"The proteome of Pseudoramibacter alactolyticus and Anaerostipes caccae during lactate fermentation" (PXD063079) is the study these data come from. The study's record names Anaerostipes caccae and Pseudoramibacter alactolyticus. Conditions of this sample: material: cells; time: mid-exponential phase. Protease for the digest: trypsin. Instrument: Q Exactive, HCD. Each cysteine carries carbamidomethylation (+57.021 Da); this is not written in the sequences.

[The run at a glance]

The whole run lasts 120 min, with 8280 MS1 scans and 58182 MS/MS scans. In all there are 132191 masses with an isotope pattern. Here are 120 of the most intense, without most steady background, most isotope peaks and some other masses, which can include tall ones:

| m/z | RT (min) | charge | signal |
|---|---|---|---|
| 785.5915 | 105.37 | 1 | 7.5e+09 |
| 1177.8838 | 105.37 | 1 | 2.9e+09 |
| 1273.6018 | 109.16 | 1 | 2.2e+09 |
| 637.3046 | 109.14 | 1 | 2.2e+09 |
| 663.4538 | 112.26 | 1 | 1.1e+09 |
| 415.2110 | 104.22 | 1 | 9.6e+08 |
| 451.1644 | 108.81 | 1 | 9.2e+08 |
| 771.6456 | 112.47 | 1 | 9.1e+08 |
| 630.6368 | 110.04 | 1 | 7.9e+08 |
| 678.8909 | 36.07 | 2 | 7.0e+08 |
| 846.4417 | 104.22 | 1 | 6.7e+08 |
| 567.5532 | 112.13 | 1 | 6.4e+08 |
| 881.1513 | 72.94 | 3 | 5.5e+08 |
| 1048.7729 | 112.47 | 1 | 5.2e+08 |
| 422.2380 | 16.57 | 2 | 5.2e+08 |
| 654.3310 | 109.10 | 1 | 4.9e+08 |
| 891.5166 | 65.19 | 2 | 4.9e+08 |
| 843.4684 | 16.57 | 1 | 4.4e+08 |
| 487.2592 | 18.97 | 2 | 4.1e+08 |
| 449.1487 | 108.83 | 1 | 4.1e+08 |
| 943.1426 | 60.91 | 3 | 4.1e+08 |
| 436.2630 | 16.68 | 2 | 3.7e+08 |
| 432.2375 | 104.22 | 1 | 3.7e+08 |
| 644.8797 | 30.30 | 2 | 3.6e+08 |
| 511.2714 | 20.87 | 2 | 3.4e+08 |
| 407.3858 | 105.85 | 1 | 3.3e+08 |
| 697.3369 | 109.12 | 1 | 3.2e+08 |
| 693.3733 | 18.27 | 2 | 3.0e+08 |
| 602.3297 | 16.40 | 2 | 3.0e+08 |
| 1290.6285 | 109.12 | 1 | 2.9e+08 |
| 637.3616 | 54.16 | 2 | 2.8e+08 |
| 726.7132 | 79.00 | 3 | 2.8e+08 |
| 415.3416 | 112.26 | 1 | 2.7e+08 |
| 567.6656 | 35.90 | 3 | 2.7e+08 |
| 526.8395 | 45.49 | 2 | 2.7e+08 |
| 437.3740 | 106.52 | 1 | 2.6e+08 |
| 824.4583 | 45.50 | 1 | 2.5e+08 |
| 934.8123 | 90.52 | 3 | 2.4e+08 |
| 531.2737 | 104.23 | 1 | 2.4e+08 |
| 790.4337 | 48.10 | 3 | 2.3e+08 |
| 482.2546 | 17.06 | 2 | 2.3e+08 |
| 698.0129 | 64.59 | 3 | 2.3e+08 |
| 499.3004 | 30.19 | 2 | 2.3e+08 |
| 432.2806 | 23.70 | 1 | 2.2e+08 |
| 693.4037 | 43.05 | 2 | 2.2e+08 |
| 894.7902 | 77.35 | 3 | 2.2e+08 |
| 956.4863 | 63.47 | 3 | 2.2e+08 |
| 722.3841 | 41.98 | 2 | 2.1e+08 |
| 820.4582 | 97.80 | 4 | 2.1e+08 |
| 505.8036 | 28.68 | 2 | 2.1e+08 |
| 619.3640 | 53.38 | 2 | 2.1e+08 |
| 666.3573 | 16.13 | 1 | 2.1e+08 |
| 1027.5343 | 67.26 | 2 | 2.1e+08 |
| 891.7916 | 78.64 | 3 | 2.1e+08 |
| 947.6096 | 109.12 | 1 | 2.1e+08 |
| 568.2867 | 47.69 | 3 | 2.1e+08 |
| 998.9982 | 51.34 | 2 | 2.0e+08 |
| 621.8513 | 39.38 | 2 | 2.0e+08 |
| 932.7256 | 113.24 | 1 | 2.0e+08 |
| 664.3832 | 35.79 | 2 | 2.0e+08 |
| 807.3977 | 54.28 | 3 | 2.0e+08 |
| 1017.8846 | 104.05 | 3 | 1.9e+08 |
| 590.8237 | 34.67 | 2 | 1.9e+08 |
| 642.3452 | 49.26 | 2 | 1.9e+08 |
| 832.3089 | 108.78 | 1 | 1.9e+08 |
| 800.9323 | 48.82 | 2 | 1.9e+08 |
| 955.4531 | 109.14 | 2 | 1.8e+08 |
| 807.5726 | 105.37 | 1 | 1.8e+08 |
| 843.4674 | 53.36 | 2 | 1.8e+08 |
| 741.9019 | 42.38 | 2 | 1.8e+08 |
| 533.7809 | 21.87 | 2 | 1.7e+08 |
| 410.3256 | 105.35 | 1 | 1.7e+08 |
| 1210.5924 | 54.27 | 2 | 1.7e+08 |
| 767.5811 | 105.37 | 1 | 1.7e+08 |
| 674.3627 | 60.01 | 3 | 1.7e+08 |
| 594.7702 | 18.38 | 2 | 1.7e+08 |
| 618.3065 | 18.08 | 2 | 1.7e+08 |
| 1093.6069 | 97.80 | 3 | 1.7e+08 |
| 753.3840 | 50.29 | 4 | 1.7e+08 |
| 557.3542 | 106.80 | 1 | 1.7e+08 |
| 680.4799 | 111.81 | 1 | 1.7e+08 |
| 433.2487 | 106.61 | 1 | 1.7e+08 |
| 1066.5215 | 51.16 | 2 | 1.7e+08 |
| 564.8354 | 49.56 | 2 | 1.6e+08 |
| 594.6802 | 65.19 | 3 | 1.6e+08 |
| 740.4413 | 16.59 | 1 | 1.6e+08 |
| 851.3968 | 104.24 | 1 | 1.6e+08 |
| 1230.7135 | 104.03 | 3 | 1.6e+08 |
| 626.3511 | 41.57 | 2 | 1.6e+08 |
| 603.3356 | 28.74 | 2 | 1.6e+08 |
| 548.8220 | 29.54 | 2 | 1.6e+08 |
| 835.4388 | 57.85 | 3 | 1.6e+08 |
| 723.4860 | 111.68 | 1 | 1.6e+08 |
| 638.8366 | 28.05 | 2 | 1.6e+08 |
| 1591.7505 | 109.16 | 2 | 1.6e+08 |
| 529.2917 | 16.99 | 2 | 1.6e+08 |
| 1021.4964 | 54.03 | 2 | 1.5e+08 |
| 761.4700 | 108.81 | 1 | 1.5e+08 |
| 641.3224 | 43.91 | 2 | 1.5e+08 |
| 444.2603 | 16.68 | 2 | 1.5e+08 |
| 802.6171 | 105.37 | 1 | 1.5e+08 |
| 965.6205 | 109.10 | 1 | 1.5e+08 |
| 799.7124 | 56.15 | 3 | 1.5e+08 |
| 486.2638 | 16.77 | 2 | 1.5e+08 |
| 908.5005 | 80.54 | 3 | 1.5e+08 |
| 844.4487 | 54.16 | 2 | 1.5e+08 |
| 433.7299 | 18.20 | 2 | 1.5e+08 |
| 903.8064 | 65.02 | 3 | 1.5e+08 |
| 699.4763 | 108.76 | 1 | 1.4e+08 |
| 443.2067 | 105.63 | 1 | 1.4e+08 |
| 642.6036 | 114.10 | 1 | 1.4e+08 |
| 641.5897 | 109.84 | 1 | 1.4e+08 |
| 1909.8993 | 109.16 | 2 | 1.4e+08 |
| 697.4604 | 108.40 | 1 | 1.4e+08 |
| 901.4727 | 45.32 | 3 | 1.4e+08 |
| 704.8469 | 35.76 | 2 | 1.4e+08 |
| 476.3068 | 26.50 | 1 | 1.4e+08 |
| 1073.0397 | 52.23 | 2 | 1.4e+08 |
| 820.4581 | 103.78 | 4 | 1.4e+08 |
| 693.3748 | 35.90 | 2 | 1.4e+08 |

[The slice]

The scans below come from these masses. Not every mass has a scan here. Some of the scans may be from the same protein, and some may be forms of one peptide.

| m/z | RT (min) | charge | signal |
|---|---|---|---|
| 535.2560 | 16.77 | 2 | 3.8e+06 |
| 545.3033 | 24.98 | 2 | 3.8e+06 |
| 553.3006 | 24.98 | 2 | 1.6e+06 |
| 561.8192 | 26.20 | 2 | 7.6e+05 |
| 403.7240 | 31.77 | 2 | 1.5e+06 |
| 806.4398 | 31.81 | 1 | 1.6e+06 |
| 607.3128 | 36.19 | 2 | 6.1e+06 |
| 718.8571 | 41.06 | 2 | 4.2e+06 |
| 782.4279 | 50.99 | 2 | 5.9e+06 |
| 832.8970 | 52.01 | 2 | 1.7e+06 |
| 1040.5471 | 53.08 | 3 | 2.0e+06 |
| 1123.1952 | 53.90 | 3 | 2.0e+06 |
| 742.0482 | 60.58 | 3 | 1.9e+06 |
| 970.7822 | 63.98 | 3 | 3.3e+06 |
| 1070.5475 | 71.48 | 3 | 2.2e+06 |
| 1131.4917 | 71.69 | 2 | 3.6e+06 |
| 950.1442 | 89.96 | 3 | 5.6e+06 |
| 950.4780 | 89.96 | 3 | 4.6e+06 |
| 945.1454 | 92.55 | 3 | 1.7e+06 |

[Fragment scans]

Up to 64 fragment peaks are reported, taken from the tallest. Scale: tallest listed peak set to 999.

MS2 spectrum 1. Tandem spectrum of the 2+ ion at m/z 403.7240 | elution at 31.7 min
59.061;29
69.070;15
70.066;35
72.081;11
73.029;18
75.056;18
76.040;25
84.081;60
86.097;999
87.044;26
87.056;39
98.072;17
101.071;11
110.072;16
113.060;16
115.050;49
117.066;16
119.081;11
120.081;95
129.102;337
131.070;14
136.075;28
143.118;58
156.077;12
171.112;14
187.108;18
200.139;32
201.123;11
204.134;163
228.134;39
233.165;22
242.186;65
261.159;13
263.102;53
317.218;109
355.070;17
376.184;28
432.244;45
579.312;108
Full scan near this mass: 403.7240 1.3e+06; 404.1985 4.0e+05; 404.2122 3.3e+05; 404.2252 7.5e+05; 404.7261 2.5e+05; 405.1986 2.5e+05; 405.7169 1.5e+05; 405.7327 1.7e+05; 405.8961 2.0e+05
Proposed sequence: GGIFDLKG (99%)
Source protein: Ribulose bisphosphate carboxylase large chain, catalytic domain protein (HMP0721_2207, E6MJM2)
What each peak is:
y1: 76.040
y2: 204.134
y3: 317.218
y4: 432.244
y5: 579.312
b2: 115.050
b3: 228.134
y2-17: 187.108
a2: 87.056
a3: 200.139
int. GI-28: 143.118
int. GI: 171.112
int. IF-28: 233.165
int. LK: 242.186
int. IF: 261.159
int. FD: 263.102
int. IFD: 376.184
imm(K-17): 84.081
imm(L/I): 86.097
imm(F): 120.081

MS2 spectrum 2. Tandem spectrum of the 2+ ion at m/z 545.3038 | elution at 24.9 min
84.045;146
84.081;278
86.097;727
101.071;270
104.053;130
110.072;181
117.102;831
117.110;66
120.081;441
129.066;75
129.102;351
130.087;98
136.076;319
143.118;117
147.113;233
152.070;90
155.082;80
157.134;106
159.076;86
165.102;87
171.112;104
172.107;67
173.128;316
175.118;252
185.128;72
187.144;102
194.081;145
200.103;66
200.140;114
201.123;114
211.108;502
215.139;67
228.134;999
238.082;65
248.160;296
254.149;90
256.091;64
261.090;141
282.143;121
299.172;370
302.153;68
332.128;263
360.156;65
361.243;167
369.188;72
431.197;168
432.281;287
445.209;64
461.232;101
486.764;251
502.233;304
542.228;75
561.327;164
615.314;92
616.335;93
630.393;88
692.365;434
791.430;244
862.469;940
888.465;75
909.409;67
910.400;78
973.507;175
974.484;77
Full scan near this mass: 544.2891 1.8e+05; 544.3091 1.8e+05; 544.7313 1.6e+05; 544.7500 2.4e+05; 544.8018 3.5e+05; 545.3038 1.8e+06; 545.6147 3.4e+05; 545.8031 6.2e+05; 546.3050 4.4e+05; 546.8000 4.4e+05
Proposed sequence: VQAVMEAITK (99%)
Source protein: Ribulose bisphosphate carboxylase large chain, catalytic domain protein (HMP0721_2207, E6MJM2)
What each peak is:
y1: 147.113
y2: 248.160
y3: 361.243
y4: 432.281
y5: 561.327
y6: 692.365
y7: 791.430
y8: 862.469
b2: 228.134
b3: 299.172
y1-18: 129.102
y1-17: 130.087
y9-17: 973.507
y9-18(2+): 486.764
b2-17: 211.108
b3-17: 282.143
a2: 200.140
int. AV-28: 143.118
int. AI-28: 157.134
int. AV: 171.112
int. QA-28: 172.107
int. AI: 185.128
int. IT-28: 187.144
int. QA: 200.103
int. IT: 215.139
int. ME: 261.090
int. AVM: 302.153
int. MEA: 332.128
int. VME: 360.156
int. AVME: 431.197
int. MEAI: 445.209
imm(E-18): 84.045
imm(K-17): 84.081
imm(L/I): 86.097
imm(Q): 101.071
imm(M): 104.053

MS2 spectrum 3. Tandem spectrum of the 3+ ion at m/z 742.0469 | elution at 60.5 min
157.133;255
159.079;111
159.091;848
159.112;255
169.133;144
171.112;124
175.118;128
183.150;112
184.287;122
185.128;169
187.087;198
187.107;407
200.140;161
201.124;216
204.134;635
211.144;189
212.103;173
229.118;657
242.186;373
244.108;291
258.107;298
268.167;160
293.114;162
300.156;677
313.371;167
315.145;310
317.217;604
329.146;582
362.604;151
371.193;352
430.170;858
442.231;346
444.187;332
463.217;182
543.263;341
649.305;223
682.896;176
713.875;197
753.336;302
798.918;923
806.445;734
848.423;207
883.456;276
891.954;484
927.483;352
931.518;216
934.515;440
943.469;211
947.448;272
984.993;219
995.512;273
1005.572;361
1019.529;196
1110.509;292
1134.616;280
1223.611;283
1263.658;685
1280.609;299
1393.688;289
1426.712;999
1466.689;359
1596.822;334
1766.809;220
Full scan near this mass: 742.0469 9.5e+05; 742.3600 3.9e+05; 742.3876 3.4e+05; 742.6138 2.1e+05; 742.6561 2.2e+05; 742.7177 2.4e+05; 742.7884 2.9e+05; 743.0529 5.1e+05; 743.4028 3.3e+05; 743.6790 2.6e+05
Proposed sequence: AAIDAWGIYEEAKGGIFDLKG (99%)
Source protein: Ribulose bisphosphate carboxylase large chain, catalytic domain protein (HMP0721_2207, E6MJM2)
What each peak is:
y2: 204.134
y3: 317.217
y3(2+): 159.112
y8: 806.445
y10: 1005.572
y11: 1134.616
y12: 1263.658
y13: 1426.712
y13(2+): 713.875
y15: 1596.822
y15(2+): 798.918
y16(2+): 891.954
y17(2+): 927.483
y18(2+): 984.993
b4: 371.193
b5: 442.231
y2-17: 187.107
y16-17(2+): 883.456
b9-18: 943.469
int. AI-28: 157.133
int. GI: 171.112
int. AI: 185.128
int. AK: 200.140
int. ID-28: 201.124
int. ID: 229.118
int. LK: 242.186
int. WG: 244.108
int. YE: 293.114
int. AID: 300.156
int. AWG: 315.145
int. DAWG: 430.170
int. GIYE: 463.217
imm(W): 159.091

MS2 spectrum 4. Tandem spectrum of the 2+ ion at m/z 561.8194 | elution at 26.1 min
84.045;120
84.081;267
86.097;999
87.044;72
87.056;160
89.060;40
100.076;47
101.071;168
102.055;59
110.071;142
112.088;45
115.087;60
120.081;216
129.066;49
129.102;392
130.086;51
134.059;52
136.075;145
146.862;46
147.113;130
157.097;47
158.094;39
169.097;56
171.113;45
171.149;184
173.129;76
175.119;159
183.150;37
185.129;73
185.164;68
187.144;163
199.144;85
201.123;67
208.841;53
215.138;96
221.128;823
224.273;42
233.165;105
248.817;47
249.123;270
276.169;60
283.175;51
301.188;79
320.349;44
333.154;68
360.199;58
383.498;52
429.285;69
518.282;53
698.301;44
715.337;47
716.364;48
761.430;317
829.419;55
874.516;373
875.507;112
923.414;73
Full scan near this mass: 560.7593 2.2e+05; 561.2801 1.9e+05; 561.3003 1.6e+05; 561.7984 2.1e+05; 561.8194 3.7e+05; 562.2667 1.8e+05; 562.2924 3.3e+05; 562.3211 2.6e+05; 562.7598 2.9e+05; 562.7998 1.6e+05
Proposed sequence: TFLGQFKGPK (80%)
Source protein: Ribulose bisphosphate carboxylase large chain, catalytic domain protein (HMP0721_2207, E6MJM2), if the peptide is right
What each peak is:
y1: 147.113
y3: 301.188
y4: 429.285
y7: 761.430
y8: 874.516
b2: 249.123
y1-18: 129.102
y1-17: 130.086
y3-18: 283.175
a2: 221.128
int. LG: 171.113
int. FK: 276.169
int. GQF: 333.154
imm(Q-17): 84.045
imm(K-17): 84.081
imm(L/I): 86.097
imm(Q): 101.071
imm(F): 120.081

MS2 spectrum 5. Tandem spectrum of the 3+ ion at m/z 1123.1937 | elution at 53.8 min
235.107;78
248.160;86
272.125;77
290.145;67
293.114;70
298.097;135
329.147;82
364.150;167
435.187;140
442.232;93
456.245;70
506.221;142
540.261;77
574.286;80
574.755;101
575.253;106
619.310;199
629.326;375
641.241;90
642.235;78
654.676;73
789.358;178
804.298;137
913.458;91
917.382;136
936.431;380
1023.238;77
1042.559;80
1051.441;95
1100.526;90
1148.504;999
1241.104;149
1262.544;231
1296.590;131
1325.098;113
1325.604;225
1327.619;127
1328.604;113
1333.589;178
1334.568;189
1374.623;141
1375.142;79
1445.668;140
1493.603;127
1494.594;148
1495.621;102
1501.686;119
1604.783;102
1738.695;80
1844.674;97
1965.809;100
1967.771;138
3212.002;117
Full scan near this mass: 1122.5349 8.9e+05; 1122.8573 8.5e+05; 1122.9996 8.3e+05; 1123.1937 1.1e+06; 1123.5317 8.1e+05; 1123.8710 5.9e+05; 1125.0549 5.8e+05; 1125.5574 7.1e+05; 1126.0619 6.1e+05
Proposed sequence: LAYEAAVGGVDIIKDDELCAN[Deamidated]PDFCPLEDR picked at isotope +1 (90%)
Source protein: Ribulose bisphosphate carboxylase large chain, catalytic domain protein (HMP0721_2207, E6MJM2)
What each peak is:
y2: 290.145
y5: 629.326
y6: 789.358
y7: 936.431
y8: 1051.441
y9: 1148.504
y9(2+): 574.755
y11: 1334.568
y12: 1494.594
y22(2+): 1296.590
y23(2+): 1325.098
y24(2+): 1374.623
y26(2+): 1445.668
b6: 619.310
y15-18(2+): 917.382
y27-17(2+): 1501.686
int. AY: 235.107
int. EAA: 272.125
int. YE: 293.114
int. GGVD: 329.147
int. AYE: 364.150
int. AYEA: 435.187
y9(2+)+i: 575.253
y23(2+)+i: 1325.604

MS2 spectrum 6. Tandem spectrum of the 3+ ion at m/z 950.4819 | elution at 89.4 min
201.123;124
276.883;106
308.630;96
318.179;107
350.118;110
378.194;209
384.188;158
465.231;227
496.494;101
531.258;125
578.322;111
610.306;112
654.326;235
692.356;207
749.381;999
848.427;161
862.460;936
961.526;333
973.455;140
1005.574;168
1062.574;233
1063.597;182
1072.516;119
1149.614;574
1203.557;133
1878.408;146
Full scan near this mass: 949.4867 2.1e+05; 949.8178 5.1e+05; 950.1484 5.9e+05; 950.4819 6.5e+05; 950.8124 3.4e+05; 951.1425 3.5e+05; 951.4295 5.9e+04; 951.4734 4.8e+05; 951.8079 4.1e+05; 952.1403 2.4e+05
Proposed sequence: VAFPATNFGPSFAMM[Oxidation]LSTVIGNISSSGK picked at isotope +2 (45%) or VAFPATNFGPSFAM[Oxidation]MLSTVIGNISSSGK picked at isotope +2 (40%)
Source protein: Ribulose bisphosphate carboxylase large chain, catalytic domain protein (HMP0721_2207, E6MJM2)
What each peak is (top candidate):
y4: 378.194
y5: 465.231
y6: 578.322
y7: 692.356
y8: 749.381
y9: 862.460
y10: 961.526
y11: 1062.574
y12: 1149.614
b3: 318.179
b8: 848.427
b11-17: 1072.516
int. LS: 201.123
int. AMM[Oxidation]: 350.118
int. PATN: 384.188
int. PATNF: 531.258

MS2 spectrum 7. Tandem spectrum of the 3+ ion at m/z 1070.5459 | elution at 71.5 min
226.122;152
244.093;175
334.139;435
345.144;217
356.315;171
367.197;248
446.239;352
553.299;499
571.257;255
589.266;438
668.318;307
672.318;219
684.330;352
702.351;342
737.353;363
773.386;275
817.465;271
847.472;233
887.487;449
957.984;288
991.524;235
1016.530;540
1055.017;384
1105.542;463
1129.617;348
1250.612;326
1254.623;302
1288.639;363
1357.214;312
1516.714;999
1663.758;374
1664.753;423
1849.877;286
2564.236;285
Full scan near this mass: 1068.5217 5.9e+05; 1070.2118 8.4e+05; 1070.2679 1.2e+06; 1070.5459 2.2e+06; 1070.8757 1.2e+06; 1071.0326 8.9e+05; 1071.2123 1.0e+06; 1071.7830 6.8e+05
Proposed sequence: IAGTDMIIALTPYGKFPMQMDTFISVGYK picked at isotope +1 (90%)
Source protein: Ribulose bisphosphate carboxylase large chain, catalytic domain protein (HMP0721_2207, E6MJM2)
What each peak is:
y3: 367.197
y5: 553.299
y11: 1288.639
y13: 1516.714
y18(2+): 1055.017
y19(2+): 1105.542
b6: 589.266
b7: 702.351
b6-18: 571.257
b7-18: 684.330
b19-17(2+): 1016.530
int. AGTD: 345.144
int. PYGK: 446.239

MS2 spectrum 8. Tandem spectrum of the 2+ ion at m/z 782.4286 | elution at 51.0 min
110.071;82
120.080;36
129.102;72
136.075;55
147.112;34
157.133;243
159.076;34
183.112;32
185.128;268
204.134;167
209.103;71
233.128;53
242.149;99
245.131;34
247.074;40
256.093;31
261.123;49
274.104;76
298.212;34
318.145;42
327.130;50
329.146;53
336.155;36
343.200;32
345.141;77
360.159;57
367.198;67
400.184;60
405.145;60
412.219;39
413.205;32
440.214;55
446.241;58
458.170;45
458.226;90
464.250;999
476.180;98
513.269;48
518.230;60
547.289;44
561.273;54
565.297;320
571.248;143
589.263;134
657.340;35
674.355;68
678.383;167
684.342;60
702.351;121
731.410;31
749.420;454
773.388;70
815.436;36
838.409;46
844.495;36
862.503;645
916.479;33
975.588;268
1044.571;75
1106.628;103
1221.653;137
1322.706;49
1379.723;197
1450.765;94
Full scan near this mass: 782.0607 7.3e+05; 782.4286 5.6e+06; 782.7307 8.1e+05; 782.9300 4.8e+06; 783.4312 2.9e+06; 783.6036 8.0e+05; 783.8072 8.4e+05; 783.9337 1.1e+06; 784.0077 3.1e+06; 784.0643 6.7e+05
Proposed sequence: IAGTDMIIALTPYGK (99%)
Source protein: Ribulose bisphosphate carboxylase large chain, catalytic domain protein (HMP0721_2207, E6MJM2)
What each peak is:
y1: 147.112
y2: 204.134
y3: 367.198
y4: 464.250
y5: 565.297
y6: 678.383
y7: 749.420
y8: 862.503
y9: 975.588
y10: 1106.628
y11: 1221.653
y12: 1322.706
y13: 1379.723
y14: 1450.765
b2: 185.128
b3: 242.149
b4: 343.200
b5: 458.226
b6: 589.263
b7: 702.351
b8: 815.436
y1-18: 129.102
y4-18: 446.241
y5-18: 547.289
y7-18: 731.410
y8-18: 844.495
b5-18: 440.214
b6-18: 571.248
b7-18: 684.342
a2: 157.133
a6: 561.273
a7: 674.355
int. GT: 159.076
int. PY-28: 233.128
int. MI: 245.131
int. DM: 247.074
int. GTD-18: 256.093
int. PY: 261.123
int. GTD: 274.104
int. IIA: 298.212
int. PYG: 318.145
int. AGTD: 345.141
int. DMI: 360.159
int. GTDM: 405.145
imm(Y): 136.075

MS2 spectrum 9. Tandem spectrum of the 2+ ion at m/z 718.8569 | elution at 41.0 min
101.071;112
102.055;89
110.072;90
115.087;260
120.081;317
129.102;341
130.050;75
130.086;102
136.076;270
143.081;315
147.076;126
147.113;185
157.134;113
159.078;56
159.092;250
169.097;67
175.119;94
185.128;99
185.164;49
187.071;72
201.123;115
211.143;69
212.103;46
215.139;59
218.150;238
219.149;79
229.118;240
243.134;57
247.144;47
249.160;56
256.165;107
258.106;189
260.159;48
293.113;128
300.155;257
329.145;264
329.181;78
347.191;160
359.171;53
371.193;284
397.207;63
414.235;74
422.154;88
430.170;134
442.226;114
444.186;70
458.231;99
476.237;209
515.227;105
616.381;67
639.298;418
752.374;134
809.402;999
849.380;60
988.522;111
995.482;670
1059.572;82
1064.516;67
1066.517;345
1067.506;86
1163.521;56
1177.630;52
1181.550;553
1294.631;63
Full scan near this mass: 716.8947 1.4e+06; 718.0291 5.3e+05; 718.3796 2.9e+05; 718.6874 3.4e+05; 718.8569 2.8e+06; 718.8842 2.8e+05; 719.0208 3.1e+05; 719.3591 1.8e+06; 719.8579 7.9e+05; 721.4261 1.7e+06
Relative to scan 3, this peptide measures about 787.42 Da lighter. Shared peaks include scan 3's b4 and b5. Shifted by that mass: scan 3's y10 to 218.150 (y2 here), y11 to 347.191 (y3 here), y12 to 476.237 (y4 here), y13 to 639.298 (y5 here), y15 to 809.402 (y7 here).
Proposed sequence: AAIDAWGIYEEAK (99%)
Source protein: Ribulose bisphosphate carboxylase large chain, catalytic domain protein (HMP0721_2207, E6MJM2)
What each peak is:
y1: 147.113
y2: 218.150
y3: 347.191
y4: 476.237
y5: 639.298
y6: 752.374
y7: 809.402
y8: 995.482
y9: 1066.517
y10: 1181.550
y11: 1294.631
b2: 143.081
b3: 256.165
b4: 371.193
b5: 442.226
y1-18: 129.102
y1-17: 130.086
y2-17: 201.123
y3-18: 329.181
a2: 115.087
a5: 414.235
int. AI-28: 157.134
int. DA-28: 159.078
int. AI: 185.128
int. DA: 187.071
int. ID: 229.118
int. YE: 293.113
int. AID: 300.155
int. YEE: 422.154
int. DAWG: 430.170
imm(E): 102.055
imm(Y): 136.076
imm(W): 159.092

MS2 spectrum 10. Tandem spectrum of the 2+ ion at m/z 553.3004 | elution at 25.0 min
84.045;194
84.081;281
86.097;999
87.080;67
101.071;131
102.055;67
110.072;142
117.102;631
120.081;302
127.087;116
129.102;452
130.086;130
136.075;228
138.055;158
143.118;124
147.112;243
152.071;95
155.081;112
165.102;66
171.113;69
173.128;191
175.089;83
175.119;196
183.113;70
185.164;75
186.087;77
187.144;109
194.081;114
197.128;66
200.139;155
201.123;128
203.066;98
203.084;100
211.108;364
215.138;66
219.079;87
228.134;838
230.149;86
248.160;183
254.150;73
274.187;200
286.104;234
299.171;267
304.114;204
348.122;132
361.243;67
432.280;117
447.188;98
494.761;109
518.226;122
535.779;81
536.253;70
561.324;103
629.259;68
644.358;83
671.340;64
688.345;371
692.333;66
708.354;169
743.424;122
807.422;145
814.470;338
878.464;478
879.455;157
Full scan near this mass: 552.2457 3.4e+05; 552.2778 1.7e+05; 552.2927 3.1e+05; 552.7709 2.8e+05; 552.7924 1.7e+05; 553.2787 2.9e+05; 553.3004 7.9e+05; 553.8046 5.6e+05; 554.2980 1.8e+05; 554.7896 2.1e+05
Relative to scan 2, the neutral mass is about 15.99 Da heavier. Shared peaks include that scan's b2, b3, y1, y2, y3, y4 and y5. Moved by the same mass: that scan's y6 to 708.354, y7 to 807.422, y8 to 878.464.
Proposed sequence: VQAVM[Oxidation]EAITK (99%)
Source protein: Ribulose bisphosphate carboxylase large chain, catalytic domain protein (HMP0721_2207, E6MJM2)
What each peak is:
y1: 147.112
y2: 248.160
y3: 361.243
y4: 432.280
y5: 561.324
y6: 708.354
y7: 807.422
y8: 878.464
b2: 228.134
b3: 299.171
y1-18: 129.102
y1-17: 130.086
y2-18: 230.149
y6-64: 644.358
y7-64: 743.424
y8-64: 814.470
y9-18(2+): 494.761
b2-17: 211.108
a2: 200.139
int. M[Oxidation]EA: 348.122
int. AVM[Oxidation]E: 447.188
imm(E-18): 84.045
imm(K-17): 84.081
imm(L/I): 86.097
imm(Q): 101.071
imm(E): 102.055

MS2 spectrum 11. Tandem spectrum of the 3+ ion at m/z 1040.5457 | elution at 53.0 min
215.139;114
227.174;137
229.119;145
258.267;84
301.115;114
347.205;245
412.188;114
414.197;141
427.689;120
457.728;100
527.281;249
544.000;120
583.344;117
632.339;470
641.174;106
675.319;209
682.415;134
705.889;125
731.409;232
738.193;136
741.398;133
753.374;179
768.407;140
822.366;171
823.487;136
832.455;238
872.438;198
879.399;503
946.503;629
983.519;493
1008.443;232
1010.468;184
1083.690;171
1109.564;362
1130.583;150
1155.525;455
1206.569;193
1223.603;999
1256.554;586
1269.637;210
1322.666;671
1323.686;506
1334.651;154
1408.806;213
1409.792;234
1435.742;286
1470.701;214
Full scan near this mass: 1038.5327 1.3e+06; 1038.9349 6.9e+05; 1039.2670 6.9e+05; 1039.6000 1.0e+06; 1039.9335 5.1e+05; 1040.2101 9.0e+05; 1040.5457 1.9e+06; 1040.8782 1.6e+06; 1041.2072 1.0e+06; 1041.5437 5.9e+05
Proposed sequence: LIDNALTAIKN[Deamidated]GANCLLVNYNTVGLDATR picked at isotope +1 (70%) or LIDNALTAIKNGAN[Deamidated]CLLVNYNTVGLDATR picked at isotope +1 (15%)
Source protein: Ribulose bisphosphate carboxylase large chain, catalytic domain protein (HMP0721_2207, E6MJM2)
What each peak is (top candidate):
y3: 347.205
y6: 632.339
y7: 731.409
y8: 832.455
y9: 946.503
y10: 1109.564
y11: 1223.603
y12: 1322.666
y13: 1435.742
b2: 227.174
b5: 527.281
b14(2+): 705.889
y11-17: 1206.569
y25-17(2+): 1323.686
int. LT: 215.139
int. ID: 229.119
int. DNA: 301.115
int. IDNA: 414.197

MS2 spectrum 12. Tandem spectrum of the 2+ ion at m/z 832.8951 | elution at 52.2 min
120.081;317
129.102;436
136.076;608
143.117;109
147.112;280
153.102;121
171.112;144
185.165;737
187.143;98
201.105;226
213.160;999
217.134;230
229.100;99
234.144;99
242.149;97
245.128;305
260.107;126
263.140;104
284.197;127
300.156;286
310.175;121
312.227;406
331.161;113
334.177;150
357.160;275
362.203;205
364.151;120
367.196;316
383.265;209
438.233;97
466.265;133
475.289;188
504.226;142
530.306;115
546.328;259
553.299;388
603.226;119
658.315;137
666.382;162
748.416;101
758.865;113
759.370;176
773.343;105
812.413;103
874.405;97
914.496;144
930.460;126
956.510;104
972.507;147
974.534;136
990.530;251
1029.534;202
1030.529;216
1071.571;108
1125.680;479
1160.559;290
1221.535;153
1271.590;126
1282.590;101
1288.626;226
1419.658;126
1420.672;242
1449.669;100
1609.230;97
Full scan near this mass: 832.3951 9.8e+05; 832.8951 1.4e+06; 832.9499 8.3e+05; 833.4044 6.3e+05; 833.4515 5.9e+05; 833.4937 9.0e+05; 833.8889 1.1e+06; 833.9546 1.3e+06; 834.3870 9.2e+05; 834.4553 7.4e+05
Proposed sequence: FPMQMDTFISVGYK picked at isotope +1 (99%)
Source protein: Ribulose bisphosphate carboxylase large chain, catalytic domain protein (HMP0721_2207, E6MJM2)
What each peak is:
y1: 147.112
y2: 310.175
y3: 367.196
y4: 466.265
y5: 553.299
y6: 666.382
y8: 914.496
y9: 1029.534
y10: 1160.559
y11: 1288.626
y12: 1419.658
y13(2+): 758.865
b2: 245.128
b4: 504.226
y1-18: 129.102
y11-17: 1271.590
a2: 217.134
int. PMQ: 357.160
int. DTF: 364.151
int. PMQMD: 603.226
imm(F): 120.081
imm(Y): 136.076
y13(2+)+i: 759.370
y9+i: 1030.529
y12+i: 1420.672

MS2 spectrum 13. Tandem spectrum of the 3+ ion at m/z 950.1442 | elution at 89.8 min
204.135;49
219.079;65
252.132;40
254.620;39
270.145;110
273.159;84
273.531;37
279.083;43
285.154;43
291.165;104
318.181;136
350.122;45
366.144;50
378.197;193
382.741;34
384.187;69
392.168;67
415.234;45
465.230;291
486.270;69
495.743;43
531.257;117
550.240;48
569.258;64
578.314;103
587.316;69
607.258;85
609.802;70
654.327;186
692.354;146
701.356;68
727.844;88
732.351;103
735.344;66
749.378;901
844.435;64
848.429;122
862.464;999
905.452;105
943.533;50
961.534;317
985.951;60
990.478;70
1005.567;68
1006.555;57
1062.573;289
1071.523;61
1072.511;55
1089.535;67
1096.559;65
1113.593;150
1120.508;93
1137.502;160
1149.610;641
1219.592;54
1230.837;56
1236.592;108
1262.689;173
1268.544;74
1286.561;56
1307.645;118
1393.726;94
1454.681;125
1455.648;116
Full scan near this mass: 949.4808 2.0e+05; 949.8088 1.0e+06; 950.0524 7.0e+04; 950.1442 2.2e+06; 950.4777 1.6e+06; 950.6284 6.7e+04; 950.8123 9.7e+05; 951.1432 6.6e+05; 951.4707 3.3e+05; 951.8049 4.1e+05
Proposed sequence: VAFPATNFGPSFAM[Oxidation]MLSTVIGNISSSGK picked at isotope +1 (98%)
Source protein: Ribulose bisphosphate carboxylase large chain, catalytic domain protein (HMP0721_2207, E6MJM2)
What each peak is:
y2: 204.135
y3: 291.165
y4: 378.197
y5: 465.230
y6: 578.314
y7: 692.354
y8: 749.378
y9: 862.464
y10: 961.534
y11: 1062.573
y12: 1149.610
y13: 1262.689
y14: 1393.726
b3: 318.181
b4: 415.234
b5: 486.270
b6: 587.316
b7: 701.356
b8: 848.429
b9: 905.452
b11: 1089.535
b12: 1236.592
b13: 1307.645
b14: 1454.681
y3-18: 273.159
y8-17: 732.351
y10-18: 943.533
b11-18: 1071.523
b11-17: 1072.511
b12-17: 1219.592
int. AM[Oxidation]: 219.079
int. PAT-18: 252.132
int. PAT: 270.145
int. M[Oxidation]M: 279.083
int. IGN: 285.154
int. AM[Oxidation]M: 350.122
int. PATN: 384.187
int. M[Oxidation]ML: 392.168
int. PATNF: 531.257

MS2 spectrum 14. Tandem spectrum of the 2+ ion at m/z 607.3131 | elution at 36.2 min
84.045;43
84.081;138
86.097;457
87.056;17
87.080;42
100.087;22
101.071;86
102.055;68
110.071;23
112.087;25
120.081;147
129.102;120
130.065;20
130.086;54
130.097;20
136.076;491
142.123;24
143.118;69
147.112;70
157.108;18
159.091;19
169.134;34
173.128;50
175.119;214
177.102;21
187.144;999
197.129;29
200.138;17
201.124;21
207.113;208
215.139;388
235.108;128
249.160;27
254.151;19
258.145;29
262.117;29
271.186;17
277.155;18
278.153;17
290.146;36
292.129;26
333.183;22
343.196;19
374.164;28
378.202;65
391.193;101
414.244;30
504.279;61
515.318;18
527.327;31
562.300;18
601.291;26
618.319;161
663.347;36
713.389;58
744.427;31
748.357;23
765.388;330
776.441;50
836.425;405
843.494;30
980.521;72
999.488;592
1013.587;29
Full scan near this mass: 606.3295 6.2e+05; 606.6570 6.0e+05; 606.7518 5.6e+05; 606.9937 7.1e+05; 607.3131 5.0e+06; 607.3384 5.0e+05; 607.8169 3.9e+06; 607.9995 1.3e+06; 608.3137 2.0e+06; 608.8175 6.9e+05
Proposed sequence: TLYAFNITDR (99%)
Source protein: Ribulose bisphosphate carboxylase large chain, catalytic domain protein (HMP0721_2207, E6MJM2)
What each peak is:
y1: 175.119
y2: 290.146
y3: 391.193
y4: 504.279
y5: 618.319
y6: 765.388
y7: 836.425
y8: 999.488
b2: 215.139
b3: 378.202
y1-18: 157.108
y3-17: 374.164
y5-17: 601.291
y6-17: 748.357
b2-18: 197.129
a2: 187.144
int. YA-28: 207.113
int. YA: 235.108
int. LY-28: 249.160
int. FN: 262.117
int. LY: 277.155
imm(L/I): 86.097
imm(N): 87.056
imm(R-17): 112.087
imm(F): 120.081
imm(Y): 136.076

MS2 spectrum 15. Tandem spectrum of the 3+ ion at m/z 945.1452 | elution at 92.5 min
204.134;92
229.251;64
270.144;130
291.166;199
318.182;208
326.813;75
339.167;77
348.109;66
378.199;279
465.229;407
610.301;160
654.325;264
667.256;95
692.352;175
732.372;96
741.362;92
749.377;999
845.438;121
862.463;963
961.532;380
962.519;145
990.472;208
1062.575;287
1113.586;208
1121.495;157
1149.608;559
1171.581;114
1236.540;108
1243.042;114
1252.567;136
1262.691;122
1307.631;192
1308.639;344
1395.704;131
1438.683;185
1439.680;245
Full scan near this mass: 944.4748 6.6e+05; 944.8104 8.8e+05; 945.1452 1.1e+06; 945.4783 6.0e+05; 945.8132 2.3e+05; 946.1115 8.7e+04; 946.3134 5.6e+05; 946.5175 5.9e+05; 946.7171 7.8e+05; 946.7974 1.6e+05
Proposed sequence: VAFPATNFGPSFAMMLSTVIGNISSSGK picked at isotope +2 (99%)
Source protein: Ribulose bisphosphate carboxylase large chain, catalytic domain protein (HMP0721_2207, E6MJM2)
What each peak is:
y2: 204.134
y3: 291.166
y4: 378.199
y5: 465.229
y7: 692.352
y8: 749.377
y9: 862.463
y10: 961.532
y11: 1062.575
y12: 1149.608
y13: 1262.691
b3: 318.182
b13: 1307.631
b14: 1438.683
y9-17: 845.438
int. PAT: 270.144
b13+i: 1308.639
b14+i: 1439.680

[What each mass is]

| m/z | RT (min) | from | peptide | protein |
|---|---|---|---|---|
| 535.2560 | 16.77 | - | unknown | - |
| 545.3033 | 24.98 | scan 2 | VQAVMEAITK | Ribulose bisphosphate carboxylase large chain, catalytic domain protein (E6MJM2) |
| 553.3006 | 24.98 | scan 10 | VQAVM[Oxidation]EAITK | Ribulose bisphosphate carboxylase large chain, catalytic domain protein (E6MJM2) |
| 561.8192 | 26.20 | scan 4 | TFLGQFKGPK (uncertain) | Ribulose bisphosphate carboxylase large chain, catalytic domain protein (E6MJM2), if the peptide is right |
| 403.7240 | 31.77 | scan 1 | GGIFDLKG | Ribulose bisphosphate carboxylase large chain, catalytic domain protein (E6MJM2) |
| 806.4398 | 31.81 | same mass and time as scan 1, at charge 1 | GGIFDLKG | Ribulose bisphosphate carboxylase large chain, catalytic domain protein (E6MJM2) |
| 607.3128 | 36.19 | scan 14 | TLYAFNITDR | Ribulose bisphosphate carboxylase large chain, catalytic domain protein (E6MJM2) |
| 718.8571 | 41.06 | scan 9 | AAIDAWGIYEEAK | Ribulose bisphosphate carboxylase large chain, catalytic domain protein (E6MJM2) |
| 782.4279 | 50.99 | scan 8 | IAGTDMIIALTPYGK | Ribulose bisphosphate carboxylase large chain, catalytic domain protein (E6MJM2) |
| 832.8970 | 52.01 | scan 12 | FPMQMDTFISVGYK picked at isotope +1 | Ribulose bisphosphate carboxylase large chain, catalytic domain protein (E6MJM2) |
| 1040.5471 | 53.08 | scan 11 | LIDNALTAIKN[Deamidated]GANCLLVNYNTVGLDATR picked at isotope +1 (uncertain) | Ribulose bisphosphate carboxylase large chain, catalytic domain protein (E6MJM2) |
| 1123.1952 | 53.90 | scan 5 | LAYEAAVGGVDIIKDDELCAN[Deamidated]PDFCPLEDR picked at isotope +1 | Ribulose bisphosphate carboxylase large chain, catalytic domain protein (E6MJM2) |
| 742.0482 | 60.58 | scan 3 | AAIDAWGIYEEAKGGIFDLKG | Ribulose bisphosphate carboxylase large chain, catalytic domain protein (E6MJM2) |
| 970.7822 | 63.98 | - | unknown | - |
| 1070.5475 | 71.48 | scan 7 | IAGTDMIIALTPYGKFPMQMDTFISVGYK picked at isotope +1 | Ribulose bisphosphate carboxylase large chain, catalytic domain protein (E6MJM2) |
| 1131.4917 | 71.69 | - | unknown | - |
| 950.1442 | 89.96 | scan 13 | VAFPATNFGPSFAM[Oxidation]MLSTVIGNISSSGK picked at isotope +1 | Ribulose bisphosphate carboxylase large chain, catalytic domain protein (E6MJM2) |
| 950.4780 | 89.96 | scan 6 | VAFPATNFGPSFAMM[Oxidation]LSTVIGNISSSGK picked at isotope +2 (site uncertain) | Ribulose bisphosphate carboxylase large chain, catalytic domain protein (E6MJM2) |
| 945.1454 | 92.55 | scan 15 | VAFPATNFGPSFAMMLSTVIGNISSSGK picked at isotope +2 | Ribulose bisphosphate carboxylase large chain, catalytic domain protein (E6MJM2) |

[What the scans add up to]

- Scans 1, 2, 3, 5, 6, 7, 8, 9, 10, 11, 12, 13, 14 and 15: 11 peptides of Ribulose bisphosphate carboxylase large chain, catalytic domain protein (HMP0721_2207, E6MJM2). These scans cover residues 94-121, 177-216, 225-234, 238-266, 308-336 and 420-440 of its 440 residues. Scan 4 may belong here too.